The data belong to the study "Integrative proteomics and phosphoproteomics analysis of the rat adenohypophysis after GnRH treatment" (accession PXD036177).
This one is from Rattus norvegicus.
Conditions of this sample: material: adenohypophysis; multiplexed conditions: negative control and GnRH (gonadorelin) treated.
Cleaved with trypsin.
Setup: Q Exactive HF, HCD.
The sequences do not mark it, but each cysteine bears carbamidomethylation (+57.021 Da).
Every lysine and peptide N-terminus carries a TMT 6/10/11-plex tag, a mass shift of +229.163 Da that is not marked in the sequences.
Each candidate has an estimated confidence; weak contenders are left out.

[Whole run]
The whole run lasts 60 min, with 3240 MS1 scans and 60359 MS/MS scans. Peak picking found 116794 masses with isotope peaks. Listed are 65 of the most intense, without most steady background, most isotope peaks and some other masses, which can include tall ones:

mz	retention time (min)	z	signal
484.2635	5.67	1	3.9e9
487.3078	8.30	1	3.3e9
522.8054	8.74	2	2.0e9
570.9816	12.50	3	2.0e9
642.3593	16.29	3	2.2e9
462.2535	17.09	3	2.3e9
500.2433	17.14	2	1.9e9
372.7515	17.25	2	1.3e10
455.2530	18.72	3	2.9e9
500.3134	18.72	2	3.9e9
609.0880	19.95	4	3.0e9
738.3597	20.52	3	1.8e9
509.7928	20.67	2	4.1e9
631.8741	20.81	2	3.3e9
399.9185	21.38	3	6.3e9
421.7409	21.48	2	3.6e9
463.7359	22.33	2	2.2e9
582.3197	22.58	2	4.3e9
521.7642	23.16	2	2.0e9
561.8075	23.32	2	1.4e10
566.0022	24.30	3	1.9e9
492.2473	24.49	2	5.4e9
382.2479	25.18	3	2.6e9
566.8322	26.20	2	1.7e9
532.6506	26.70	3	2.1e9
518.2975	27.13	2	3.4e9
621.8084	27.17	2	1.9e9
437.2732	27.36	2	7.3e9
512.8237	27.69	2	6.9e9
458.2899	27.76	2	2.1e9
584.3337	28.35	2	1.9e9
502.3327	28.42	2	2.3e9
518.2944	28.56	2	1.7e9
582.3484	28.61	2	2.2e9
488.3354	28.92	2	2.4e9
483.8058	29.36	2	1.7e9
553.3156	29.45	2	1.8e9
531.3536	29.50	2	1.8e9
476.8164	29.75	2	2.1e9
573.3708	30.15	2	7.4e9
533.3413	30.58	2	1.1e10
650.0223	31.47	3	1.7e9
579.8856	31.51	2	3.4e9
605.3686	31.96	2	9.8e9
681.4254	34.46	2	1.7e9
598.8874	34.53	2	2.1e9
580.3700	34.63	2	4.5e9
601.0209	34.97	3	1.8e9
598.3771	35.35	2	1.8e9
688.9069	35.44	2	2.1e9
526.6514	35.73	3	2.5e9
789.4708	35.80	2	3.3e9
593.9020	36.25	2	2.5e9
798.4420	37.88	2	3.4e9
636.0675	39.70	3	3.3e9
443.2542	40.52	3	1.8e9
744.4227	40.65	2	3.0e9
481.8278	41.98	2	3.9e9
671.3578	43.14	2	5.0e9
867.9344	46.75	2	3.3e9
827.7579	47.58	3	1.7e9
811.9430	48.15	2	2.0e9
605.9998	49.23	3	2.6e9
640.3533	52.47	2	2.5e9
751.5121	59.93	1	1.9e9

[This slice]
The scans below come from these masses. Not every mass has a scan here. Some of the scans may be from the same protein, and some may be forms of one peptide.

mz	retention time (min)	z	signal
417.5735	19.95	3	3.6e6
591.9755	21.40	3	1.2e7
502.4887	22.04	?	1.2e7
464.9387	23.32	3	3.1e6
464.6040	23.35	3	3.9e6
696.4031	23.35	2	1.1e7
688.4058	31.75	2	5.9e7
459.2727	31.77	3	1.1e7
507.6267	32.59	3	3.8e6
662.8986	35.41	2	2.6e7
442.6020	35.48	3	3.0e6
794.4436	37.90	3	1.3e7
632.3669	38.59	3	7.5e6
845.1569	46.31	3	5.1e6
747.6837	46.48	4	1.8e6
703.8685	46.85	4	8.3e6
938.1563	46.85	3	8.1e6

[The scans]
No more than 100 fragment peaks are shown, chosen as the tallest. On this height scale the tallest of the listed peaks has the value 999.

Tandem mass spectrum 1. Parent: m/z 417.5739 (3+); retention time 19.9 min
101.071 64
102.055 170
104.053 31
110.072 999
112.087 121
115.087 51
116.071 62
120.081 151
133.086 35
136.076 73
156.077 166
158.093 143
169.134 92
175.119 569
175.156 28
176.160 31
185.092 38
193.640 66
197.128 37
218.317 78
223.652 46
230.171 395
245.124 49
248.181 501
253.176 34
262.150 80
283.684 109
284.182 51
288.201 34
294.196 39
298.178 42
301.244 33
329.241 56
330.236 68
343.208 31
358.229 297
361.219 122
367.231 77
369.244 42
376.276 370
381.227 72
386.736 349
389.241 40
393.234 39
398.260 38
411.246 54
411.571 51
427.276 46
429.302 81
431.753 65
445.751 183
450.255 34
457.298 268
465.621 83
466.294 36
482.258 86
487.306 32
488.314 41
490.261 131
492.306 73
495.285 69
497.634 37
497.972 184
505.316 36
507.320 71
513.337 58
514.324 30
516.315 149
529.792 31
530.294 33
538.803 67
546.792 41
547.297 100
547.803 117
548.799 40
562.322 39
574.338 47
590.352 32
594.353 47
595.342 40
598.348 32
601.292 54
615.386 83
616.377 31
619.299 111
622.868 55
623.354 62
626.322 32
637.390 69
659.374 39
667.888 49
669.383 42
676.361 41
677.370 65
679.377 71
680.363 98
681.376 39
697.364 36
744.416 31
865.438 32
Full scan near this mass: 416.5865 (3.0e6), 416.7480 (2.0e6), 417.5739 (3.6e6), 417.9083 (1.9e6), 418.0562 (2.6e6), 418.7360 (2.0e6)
Ion assignments:
175.12  y1
262.15  y2
361.22  y3
490.26  y4
619.30  y5
865.44  y7
193.64  b1++
381.23  b4++
445.75  b5++
495.29  b6++
538.80  b7++
158.09  y1-NH3
245.12  y2-NH3
343.21  y3-H2O
601.29  y5-H2O
516.32  b2-NH3
615.39  b3-NH3
744.42  b4-NH3
529.79  b7-H2O++
530.29  b7-NH3++
411.57  precursor-H2O+++
102.06  imm. E
112.09  imm. R-NH3
120.08  imm. F
230.17  tag ion
Rank 1: RFVEEVSR
Est. probability: 99%
Source protein: Collagen alpha-2(VI) chain (Col6a2, A6JKC0)

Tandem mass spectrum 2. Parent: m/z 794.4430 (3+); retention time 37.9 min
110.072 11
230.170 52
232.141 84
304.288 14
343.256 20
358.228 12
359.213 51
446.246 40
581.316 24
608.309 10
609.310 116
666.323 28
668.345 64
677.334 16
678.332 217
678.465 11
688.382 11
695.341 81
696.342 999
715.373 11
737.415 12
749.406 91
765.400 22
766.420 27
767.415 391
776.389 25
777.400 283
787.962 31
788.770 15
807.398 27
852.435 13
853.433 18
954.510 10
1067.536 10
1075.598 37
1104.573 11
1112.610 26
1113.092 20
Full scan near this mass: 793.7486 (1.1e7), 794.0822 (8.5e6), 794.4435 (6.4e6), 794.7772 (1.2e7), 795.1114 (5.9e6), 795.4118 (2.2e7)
Ion assignments:
232.14  y2
807.40  y7
358.23  b1
688.38  b4
1104.57  b8
787.96  b10++
1075.60  b15++
788.77  precursor-NH3+++
230.17  tag ion
Rank 1: QTTQISSELKPYVTDGR
Est. probability: 90%
Source protein: Oxidoreductase NAD-binding domain-containing protein 1 (Oxnad1, A6KFX2)

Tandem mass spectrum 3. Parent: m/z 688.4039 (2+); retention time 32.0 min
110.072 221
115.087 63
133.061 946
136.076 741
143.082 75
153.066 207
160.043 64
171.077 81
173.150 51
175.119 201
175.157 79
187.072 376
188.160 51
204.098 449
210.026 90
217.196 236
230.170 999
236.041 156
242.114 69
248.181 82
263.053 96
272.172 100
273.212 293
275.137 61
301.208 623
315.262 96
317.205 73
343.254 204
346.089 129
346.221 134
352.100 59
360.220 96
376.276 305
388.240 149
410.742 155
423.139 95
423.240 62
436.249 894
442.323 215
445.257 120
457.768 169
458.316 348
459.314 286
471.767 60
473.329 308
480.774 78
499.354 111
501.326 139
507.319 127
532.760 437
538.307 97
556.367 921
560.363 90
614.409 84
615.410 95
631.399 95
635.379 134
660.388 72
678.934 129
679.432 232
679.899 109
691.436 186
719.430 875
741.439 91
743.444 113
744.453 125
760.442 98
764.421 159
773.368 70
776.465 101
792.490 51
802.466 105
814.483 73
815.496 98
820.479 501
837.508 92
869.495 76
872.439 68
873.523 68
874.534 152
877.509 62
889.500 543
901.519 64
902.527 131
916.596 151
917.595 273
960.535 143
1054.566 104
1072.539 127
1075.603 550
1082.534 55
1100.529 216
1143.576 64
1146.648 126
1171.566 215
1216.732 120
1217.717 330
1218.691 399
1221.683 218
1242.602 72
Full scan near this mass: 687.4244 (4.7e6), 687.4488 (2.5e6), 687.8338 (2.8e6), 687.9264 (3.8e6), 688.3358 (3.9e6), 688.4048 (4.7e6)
Ion assignments:
376.28  y1
507.32  y2
635.38  y3
764.42  y4
877.51  y5
1075.60  y7
538.31  y7++
301.21  b1
741.44  b5
869.50  b6
960.54  y6-H2O
480.77  y6-H2O++
273.21  a1
679.90  precursor-NH3++
230.17  tag ion
Rank 1: APTIEQMK
Est. probability: 90%
Source protein: Mitogen-activated protein kinase 1 (Mapk1, P63086)
Likely also present: SAILEASPK, 2+, precursor 687.42. Ions: b2 388.24, y2 473.33, b3 501.33, y3 560.36, b4 614.41, y4 631.40, y5 760.44, y6 873.52, b7 901.52

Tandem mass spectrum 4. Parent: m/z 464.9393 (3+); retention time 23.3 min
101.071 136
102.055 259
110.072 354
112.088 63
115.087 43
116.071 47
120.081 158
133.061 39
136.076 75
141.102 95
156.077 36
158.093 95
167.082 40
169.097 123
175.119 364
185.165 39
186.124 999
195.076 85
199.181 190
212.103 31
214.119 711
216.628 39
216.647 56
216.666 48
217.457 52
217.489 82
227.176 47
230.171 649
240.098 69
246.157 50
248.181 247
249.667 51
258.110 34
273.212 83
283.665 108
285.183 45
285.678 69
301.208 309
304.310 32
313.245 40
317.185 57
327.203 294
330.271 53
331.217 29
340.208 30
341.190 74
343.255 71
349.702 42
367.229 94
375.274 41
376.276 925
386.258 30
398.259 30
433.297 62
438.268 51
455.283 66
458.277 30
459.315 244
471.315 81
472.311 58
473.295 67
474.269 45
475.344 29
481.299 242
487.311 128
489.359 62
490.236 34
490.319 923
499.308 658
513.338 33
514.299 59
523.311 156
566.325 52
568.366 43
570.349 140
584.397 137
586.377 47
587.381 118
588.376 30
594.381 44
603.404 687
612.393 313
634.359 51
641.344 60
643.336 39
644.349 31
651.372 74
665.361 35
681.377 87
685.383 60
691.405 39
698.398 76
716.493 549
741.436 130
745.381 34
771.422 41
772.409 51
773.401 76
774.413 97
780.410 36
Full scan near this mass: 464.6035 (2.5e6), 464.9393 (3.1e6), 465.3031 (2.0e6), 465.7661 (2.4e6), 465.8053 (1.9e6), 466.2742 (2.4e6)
Ion assignments:
376.28  y1
523.31  y2
651.37  y3
780.41  y4
301.21  b1
398.26  b2
499.31  b3
612.39  b4
741.44  b5
459.32  y2-CH4SO
481.30  b3-H2O
594.38  b4-H2O
273.21  a1
471.32  a3
584.40  a4
101.07  imm. Q
102.06  imm. E
230.17  tag ion
Rank 1: APTIEQM[Oxidation]K via the M+1 peak
Est. probability: 99%
Source protein: Mitogen-activated protein kinase 1 (Mapk1, P63086)

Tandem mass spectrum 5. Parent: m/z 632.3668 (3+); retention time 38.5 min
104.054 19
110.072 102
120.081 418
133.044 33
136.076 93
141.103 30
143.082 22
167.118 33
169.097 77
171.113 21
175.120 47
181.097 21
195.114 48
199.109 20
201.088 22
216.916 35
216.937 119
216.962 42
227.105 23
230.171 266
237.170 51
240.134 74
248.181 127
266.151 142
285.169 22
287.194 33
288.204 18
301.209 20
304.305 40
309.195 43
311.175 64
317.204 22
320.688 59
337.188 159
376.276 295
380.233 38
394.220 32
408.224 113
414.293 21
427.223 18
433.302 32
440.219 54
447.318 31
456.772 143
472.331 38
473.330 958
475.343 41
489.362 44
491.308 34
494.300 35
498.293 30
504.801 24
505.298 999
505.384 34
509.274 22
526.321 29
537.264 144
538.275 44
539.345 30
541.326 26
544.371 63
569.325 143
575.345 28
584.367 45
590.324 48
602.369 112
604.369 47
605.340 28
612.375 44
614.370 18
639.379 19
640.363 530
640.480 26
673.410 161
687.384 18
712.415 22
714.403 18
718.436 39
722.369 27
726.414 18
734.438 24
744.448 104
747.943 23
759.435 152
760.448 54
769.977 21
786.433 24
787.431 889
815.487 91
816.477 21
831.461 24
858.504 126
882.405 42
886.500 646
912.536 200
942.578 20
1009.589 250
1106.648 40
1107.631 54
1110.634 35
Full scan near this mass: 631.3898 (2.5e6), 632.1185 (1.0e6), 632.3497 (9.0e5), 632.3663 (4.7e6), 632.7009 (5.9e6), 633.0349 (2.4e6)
Ion assignments:
376.28  y1
473.33  y2
237.17  y2++
602.37  y3
673.41  y4
744.45  y5
815.49  y6
912.54  y7
456.77  y7++
1009.59  y8
505.30  y8++
287.19  b1
498.29  b3
569.33  b4
640.36  b5
787.43  b6
886.50  b7
584.37  y3-H2O
759.44  a6
858.50  a7
141.10  int. PA-CO
143.08  int. AA
167.12  int. PP-CO
169.10  int. PA
195.11  int. PP
199.11  int. EP-CO
201.09  int. AE
227.11  int. EP
240.13  int. PAA
266.15  int. PPA
337.19  int. PPAA
408.22  int. PPAAA
537.26  int. PPAAAE
120.08  imm. F
230.17  tag ion
Rank 1: GPNAAFVPPAAAEPK
Est. probability: 99%
Source protein: Proto-oncogene tyrosine-protein kinase Src (Src, Q9WUD9)

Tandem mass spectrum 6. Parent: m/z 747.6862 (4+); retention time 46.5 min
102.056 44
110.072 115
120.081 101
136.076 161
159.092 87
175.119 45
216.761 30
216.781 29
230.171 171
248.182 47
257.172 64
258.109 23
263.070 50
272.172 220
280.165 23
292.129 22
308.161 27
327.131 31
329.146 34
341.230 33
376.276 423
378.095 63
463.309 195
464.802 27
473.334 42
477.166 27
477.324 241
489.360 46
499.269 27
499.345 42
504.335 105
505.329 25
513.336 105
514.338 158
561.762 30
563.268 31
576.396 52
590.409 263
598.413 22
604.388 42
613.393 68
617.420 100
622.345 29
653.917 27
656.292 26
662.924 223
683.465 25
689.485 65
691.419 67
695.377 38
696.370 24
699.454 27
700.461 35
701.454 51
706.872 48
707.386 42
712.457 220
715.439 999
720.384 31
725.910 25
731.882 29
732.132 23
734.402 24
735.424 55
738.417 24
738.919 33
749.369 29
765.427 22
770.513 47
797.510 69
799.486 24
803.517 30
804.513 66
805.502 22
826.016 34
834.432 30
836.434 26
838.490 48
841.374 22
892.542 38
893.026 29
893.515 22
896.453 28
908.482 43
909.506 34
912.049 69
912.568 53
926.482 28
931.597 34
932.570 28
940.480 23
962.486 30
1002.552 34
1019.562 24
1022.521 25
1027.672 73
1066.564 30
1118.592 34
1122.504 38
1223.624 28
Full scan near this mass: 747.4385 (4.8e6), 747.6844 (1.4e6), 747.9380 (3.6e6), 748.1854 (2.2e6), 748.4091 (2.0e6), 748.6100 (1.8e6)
Ion assignments:
376.28  y1
477.32  y2
590.41  y3
689.49  y4
804.51  y5
1066.56  y7
464.80  b4++
1027.67  b5
514.34  b5++
613.39  b7++
662.92  b8++
712.46  b9++
797.51  b11++
826.02  b12++
912.05  b14++
505.33  b5-H2O++
604.39  b7-H2O++
653.92  b8-H2O++
329.15  int. VGGD
378.10  int. DM[Oxidation]D
477.17  int. DVDM[Oxidation]
230.17  tag ion
Rank 1: KQNVVPTVVAVGGDVDM[Oxidation]DVLTK
Est. probability: 99%
Source protein: Collagen alpha-2(VI) chain (Col6a2, A6JKC0)

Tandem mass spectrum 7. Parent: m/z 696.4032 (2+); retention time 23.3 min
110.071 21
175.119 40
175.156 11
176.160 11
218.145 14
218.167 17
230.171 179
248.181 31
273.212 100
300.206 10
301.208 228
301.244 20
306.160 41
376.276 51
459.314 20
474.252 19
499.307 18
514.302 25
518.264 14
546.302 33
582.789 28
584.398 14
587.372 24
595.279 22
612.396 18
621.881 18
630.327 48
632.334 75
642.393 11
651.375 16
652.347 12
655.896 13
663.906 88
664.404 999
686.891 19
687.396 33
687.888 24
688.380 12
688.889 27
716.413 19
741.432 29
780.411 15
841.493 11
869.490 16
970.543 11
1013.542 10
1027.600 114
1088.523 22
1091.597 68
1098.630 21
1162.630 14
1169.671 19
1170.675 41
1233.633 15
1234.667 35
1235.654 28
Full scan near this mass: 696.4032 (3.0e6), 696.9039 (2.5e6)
Relative to scan 3, this peptide measures about 16.00 Da heavier. The peaks in common include scan 3's b1, b5, b6 and y1. Shifted by that mass, divided by the ion's charge: that scan's y3 to 651.38, y4 to 780.41, y7 to 1091.60, y7++ to 546.30.
Ion assignments:
376.28  y1
651.38  y3
780.41  y4
1091.60  y7
546.30  y7++
301.21  b1
499.31  b3
612.40  b4
741.43  b5
869.49  b6
459.31  y2-CH4SO
587.37  y3-CH4SO
716.41  y4-CH4SO
1027.60  y7-CH4SO
514.30  y7-CH4SO++
273.21  a1
584.40  a4
841.49  a6
664.40  precursor-CH4SO++
687.40  precursor-H2O++
687.89  precursor-NH3++
230.17  tag ion
Rank 1: APTIEQM[Oxidation]K
Est. probability: 99%
Source protein: Mitogen-activated protein kinase 1 (Mapk1, P63086)

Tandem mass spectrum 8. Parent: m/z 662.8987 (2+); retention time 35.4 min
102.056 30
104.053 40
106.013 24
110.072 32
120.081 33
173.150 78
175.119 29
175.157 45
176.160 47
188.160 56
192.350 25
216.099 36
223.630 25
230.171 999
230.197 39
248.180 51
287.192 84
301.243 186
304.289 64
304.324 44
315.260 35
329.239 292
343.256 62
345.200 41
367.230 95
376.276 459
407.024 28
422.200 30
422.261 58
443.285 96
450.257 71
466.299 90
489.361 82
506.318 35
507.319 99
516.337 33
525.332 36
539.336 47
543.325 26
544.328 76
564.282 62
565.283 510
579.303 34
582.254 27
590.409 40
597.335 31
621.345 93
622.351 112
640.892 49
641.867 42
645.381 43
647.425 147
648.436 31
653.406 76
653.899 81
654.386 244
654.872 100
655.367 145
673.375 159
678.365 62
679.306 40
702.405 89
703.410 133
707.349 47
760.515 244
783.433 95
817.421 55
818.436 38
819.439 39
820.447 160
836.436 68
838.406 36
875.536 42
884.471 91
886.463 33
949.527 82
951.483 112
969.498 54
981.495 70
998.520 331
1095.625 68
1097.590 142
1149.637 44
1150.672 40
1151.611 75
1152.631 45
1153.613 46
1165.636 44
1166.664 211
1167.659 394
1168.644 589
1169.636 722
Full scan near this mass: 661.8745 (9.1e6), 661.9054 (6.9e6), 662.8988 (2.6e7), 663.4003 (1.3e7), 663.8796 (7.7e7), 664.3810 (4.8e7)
Ion assignments:
376.28  y1
489.36  y2
590.41  y3
647.43  y4
760.52  y5
875.54  y6
287.19  b1
450.26  b2
565.28  b3
678.37  b4
836.44  b6
949.53  b7
422.26  a2
653.90  precursor-H2O++
654.39  precursor-NH3++
230.17  tag ion
Rank 1: GYDIGTIK
Est. probability: 99%
Source protein: Oxidoreductase NAD-binding domain-containing protein 1 (Oxnad1, A6KFX2)
Likely also present: VNTEFMK, 2+, precursor 663.88. Ions: b2 443.29, y2 507.32, b3 544.33, b4 673.38, y4 783.43, b5 820.45, y5 884.47, b6 951.48, y6 998.52

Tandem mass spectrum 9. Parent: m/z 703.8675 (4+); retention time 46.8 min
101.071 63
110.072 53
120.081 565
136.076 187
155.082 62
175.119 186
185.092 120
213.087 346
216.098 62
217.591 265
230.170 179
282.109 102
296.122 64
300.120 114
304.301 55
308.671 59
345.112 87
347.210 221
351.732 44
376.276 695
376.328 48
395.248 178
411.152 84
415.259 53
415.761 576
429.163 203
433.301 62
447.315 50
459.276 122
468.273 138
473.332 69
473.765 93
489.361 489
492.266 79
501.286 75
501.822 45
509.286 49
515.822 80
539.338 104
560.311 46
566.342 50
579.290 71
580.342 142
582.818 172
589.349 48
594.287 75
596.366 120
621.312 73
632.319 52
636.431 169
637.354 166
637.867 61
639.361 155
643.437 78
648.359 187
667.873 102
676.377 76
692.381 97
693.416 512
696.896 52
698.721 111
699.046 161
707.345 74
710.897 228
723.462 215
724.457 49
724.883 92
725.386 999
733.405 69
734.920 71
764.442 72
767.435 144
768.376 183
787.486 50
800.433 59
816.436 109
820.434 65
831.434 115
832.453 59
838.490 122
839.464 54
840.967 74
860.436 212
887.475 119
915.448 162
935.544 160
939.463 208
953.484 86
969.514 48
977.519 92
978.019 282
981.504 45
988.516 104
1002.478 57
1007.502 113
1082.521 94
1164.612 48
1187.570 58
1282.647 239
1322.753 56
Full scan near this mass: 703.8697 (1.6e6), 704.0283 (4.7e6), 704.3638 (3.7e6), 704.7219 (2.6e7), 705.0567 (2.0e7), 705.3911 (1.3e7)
Ion assignments:
376.28  y1
489.36  y2
636.43  y3
723.46  y4
838.49  y5
935.54  y6
468.27  y6++
768.38  y12++
351.73  b2++
473.77  b4++
509.29  b5++
582.82  b6++
639.36  b7++
667.87  b8++
725.39  b9++
831.43  b11++
939.46  b13++
282.11  int. PDS-H2O
300.12  int. PDS
429.16  int. DPDT
120.08  imm. F
230.17  tag ion
Rank 1: KDEDAFLGDPDTDPDSFLK
Est. probability: 99%
Source protein: Glutathione hydrolase 7 (Ggt7, Q99MZ4)
Likely also present: AVCM[Oxidation]LSNTTAIAEAWAR, 3+, precursor 704.03. Ions: y1 175.12, b3 560.31, y5 632.32, b4 707.35, y7 816.44, y8 887.48

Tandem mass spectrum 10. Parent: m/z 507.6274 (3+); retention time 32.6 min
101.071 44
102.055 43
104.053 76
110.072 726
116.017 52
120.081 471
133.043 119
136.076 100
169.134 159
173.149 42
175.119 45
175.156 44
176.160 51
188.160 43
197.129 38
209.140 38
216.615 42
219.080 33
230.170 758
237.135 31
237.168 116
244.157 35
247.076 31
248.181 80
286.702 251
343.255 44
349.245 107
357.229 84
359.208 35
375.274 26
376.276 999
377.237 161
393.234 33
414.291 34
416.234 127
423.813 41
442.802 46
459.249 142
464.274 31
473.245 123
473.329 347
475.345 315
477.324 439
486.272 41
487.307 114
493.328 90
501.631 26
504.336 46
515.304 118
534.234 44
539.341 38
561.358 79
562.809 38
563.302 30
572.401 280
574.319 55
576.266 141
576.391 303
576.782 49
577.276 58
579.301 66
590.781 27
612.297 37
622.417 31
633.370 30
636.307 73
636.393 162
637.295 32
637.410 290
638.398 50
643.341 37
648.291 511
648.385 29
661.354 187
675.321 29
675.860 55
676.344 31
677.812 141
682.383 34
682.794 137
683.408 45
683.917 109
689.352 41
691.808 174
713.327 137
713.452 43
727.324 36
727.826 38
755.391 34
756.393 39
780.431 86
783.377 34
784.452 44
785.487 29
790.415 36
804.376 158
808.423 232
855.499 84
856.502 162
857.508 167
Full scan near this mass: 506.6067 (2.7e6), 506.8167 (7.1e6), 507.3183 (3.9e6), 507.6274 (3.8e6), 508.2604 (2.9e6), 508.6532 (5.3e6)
Ion assignments:
376.28  y1
477.32  y2
576.39  y3
713.45  y4
357.23  y4++
343.26  b1
414.29  b2
574.32  b3
661.35  b4
808.42  b5
473.25  b6++
643.34  b4-H2O
790.42  b5-H2O
780.43  a5
110.07  imm. H
120.08  imm. F
133.04  imm. C(cam)
230.17  tag ion
Rank 1: IACSFHVTK
Est. probability: 99%
Source protein: Oxidoreductase NAD-binding domain-containing protein 1 (Oxnad1, A6KFX2)

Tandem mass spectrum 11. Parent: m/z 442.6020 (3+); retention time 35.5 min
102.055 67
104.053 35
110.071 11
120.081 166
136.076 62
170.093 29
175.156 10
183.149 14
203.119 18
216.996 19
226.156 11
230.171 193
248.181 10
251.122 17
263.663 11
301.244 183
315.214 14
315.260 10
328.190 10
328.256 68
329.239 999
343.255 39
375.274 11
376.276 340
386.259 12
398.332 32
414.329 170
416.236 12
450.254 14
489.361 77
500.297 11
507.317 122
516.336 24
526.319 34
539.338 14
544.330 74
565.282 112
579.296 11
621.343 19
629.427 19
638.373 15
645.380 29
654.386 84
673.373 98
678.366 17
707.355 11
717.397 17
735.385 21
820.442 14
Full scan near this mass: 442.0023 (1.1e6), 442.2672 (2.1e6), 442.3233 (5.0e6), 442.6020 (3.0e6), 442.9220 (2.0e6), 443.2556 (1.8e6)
Ion assignments:
376.28  y1
489.36  y2
450.25  b2
565.28  b3
678.37  b4
735.39  b5
315.21  y4-H2O++
136.08  imm. Y
230.17  tag ion
Rank 1: GYDIGTIK via the M+1 peak
Est. probability: 99%
Source protein: Oxidoreductase NAD-binding domain-containing protein 1 (Oxnad1, A6KFX2)

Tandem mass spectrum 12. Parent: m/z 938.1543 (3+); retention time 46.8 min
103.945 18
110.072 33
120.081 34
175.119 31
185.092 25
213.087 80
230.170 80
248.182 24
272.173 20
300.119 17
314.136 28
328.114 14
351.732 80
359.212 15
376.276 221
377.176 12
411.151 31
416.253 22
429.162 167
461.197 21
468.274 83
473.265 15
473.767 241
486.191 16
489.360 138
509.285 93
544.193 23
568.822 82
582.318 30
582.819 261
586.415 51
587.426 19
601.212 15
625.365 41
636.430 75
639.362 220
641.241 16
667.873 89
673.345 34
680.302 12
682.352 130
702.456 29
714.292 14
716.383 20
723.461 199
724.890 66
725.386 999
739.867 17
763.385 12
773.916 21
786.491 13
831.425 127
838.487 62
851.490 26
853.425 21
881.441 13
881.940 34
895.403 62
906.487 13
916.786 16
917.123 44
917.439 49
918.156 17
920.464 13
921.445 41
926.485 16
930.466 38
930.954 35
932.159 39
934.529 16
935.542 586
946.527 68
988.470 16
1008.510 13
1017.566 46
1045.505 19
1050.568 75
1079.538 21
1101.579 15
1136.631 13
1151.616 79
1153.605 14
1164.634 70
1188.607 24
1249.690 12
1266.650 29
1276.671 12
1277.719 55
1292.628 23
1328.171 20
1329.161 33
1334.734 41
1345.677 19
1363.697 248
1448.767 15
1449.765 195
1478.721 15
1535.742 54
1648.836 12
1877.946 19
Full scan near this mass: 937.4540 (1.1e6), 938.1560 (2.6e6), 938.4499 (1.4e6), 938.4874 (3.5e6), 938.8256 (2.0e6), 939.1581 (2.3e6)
The same neutral mass as scan 9, in a different charge state and at about the same time. The peaks in common include that scan's b11++, y1, y2, y3, y4, y5, y6 and y6++.
Ion assignments:
376.28  y1
489.36  y2
636.43  y3
723.46  y4
838.49  y5
935.54  y6
468.27  y6++
1050.57  y7
1151.62  y8
1266.65  y9
1363.70  y10
682.35  y10++
1478.72  y11
739.87  y11++
1535.74  y12
1648.84  y13
587.43  b1
702.46  b2
351.73  b2++
416.25  b3++
946.53  b4
473.77  b4++
1017.57  b5
509.29  b5++
1164.63  b6
582.82  b6++
1277.72  b7
639.36  b7++
1334.73  b8
667.87  b8++
1449.77  b9
725.39  b9++
773.92  b10++
831.43  b11++
1045.51  b15++
1345.68  y10-H2O
673.35  y10-H2O++
716.38  b9-H2O++
930.47  b13-H2O++
930.95  b13-NH3++
1136.63  a6
932.16  precursor-H2O+++
185.09  int. DP-CO
213.09  int. DP
300.12  int. PDS
314.14  int. PDT
328.11  int. DPD
429.16  int. DPDT
641.24  int. PDTDPD
120.08  imm. F
230.17  tag ion
Rank 1: KDEDAFLGDPDTDPDSFLK
Est. probability: 99%
Source protein: Glutathione hydrolase 7 (Ggt7, Q99MZ4)

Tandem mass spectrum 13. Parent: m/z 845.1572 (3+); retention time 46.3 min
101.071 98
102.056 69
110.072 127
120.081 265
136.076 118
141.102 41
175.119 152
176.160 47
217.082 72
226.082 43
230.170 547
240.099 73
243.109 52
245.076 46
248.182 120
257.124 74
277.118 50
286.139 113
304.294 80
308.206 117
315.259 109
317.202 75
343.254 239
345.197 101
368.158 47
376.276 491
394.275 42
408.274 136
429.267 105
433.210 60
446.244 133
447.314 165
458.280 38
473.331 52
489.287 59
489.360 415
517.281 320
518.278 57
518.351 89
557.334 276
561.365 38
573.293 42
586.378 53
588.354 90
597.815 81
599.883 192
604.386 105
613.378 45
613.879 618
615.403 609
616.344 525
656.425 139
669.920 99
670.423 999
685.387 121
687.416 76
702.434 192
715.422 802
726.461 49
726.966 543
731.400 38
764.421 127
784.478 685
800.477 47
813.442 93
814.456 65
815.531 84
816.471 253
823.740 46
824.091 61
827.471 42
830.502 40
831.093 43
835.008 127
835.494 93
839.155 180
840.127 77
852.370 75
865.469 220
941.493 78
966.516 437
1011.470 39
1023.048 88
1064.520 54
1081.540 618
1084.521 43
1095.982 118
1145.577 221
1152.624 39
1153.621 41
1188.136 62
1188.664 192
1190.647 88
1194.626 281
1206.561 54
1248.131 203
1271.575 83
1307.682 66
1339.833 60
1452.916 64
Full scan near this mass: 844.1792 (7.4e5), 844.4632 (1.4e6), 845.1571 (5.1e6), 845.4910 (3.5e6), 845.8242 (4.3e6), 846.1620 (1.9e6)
Ion assignments:
376.28  y1
489.36  y2
604.39  y3
764.42  y4
865.47  y5
966.52  y6
1081.54  y7
1194.63  y8
597.82  y8++
345.20  b1
458.28  b2
815.53  b3
408.27  b3++
557.33  b6++
613.88  b7++
1339.83  b8
670.42  b8++
1452.92  b9
726.97  b9++
784.48  b10++
835.01  b11++
1023.05  b14++
586.38  y3-H2O
1064.52  y7-NH3
317.20  a1
839.16  precursor-H2O+++
217.08  int. N[Deamidated]T
230.17  tag ion
Rank 1: DLKPSNLLLN[Deamidated]TTCDLK
Est. probability: 95%
Close rivals: DLKPSNLLIN[Deamidated]TTCDLK (5%)
These differ only by I and L, which have the same mass.
Source protein: Mitogen-activated protein kinase 1 (Mapk1, P63086) (or a close relative)

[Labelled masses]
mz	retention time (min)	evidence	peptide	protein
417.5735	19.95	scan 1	RFVEEVSR	Col6a2
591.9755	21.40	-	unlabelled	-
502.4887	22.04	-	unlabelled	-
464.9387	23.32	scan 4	APTIEQM[Oxidation]K via the M+1 peak	Mapk1
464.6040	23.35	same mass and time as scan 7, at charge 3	APTIEQM[Oxidation]K	Mapk1
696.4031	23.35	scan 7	APTIEQM[Oxidation]K	Mapk1
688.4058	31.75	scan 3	APTIEQMK	Mapk1
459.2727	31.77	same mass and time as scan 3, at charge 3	APTIEQMK	Mapk1
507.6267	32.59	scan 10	IACSFHVTK	Oxnad1
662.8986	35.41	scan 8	GYDIGTIK	Oxnad1
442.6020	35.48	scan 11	GYDIGTIK via the M+1 peak	Oxnad1
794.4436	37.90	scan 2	QTTQISSELKPYVTDGR	Oxnad1
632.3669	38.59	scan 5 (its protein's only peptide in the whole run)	GPNAAFVPPAAAEPK	Src (rests on one peptide)
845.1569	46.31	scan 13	DLKPSNLLLN[Deamidated]TTCDLK	Mapk1 (or a close relative)
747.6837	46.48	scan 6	KQNVVPTVVAVGGDVDM[Oxidation]DVLTK	Col6a2
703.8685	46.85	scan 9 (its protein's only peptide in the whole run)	KDEDAFLGDPDTDPDSFLK	Ggt7 (rests on one peptide)
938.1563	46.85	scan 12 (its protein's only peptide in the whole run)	KDEDAFLGDPDTDPDSFLK	Ggt7 (rests on one peptide)

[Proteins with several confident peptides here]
- Scans 1 and 6: 2 peptides of Collagen alpha-2(VI) chain (Col6a2, A6JKC0). These scans cover residues 862-869 and 974-995 of its 1027 residues.
- Scans 2, 8, 10 and 11: 3 peptides of Oxidoreductase NAD-binding domain-containing protein 1 (Oxnad1, A6KFX2). These scans cover residues 226-233 and 261-286 of its 334 residues.
- Scans 3, 4, 7 and 13: 2 peptides of Mitogen-activated protein kinase 1 (Mapk1, P63086). These scans cover residues 90-97 and 147-162 of its 358 residues. 1 of the peptides could also come from a close relative.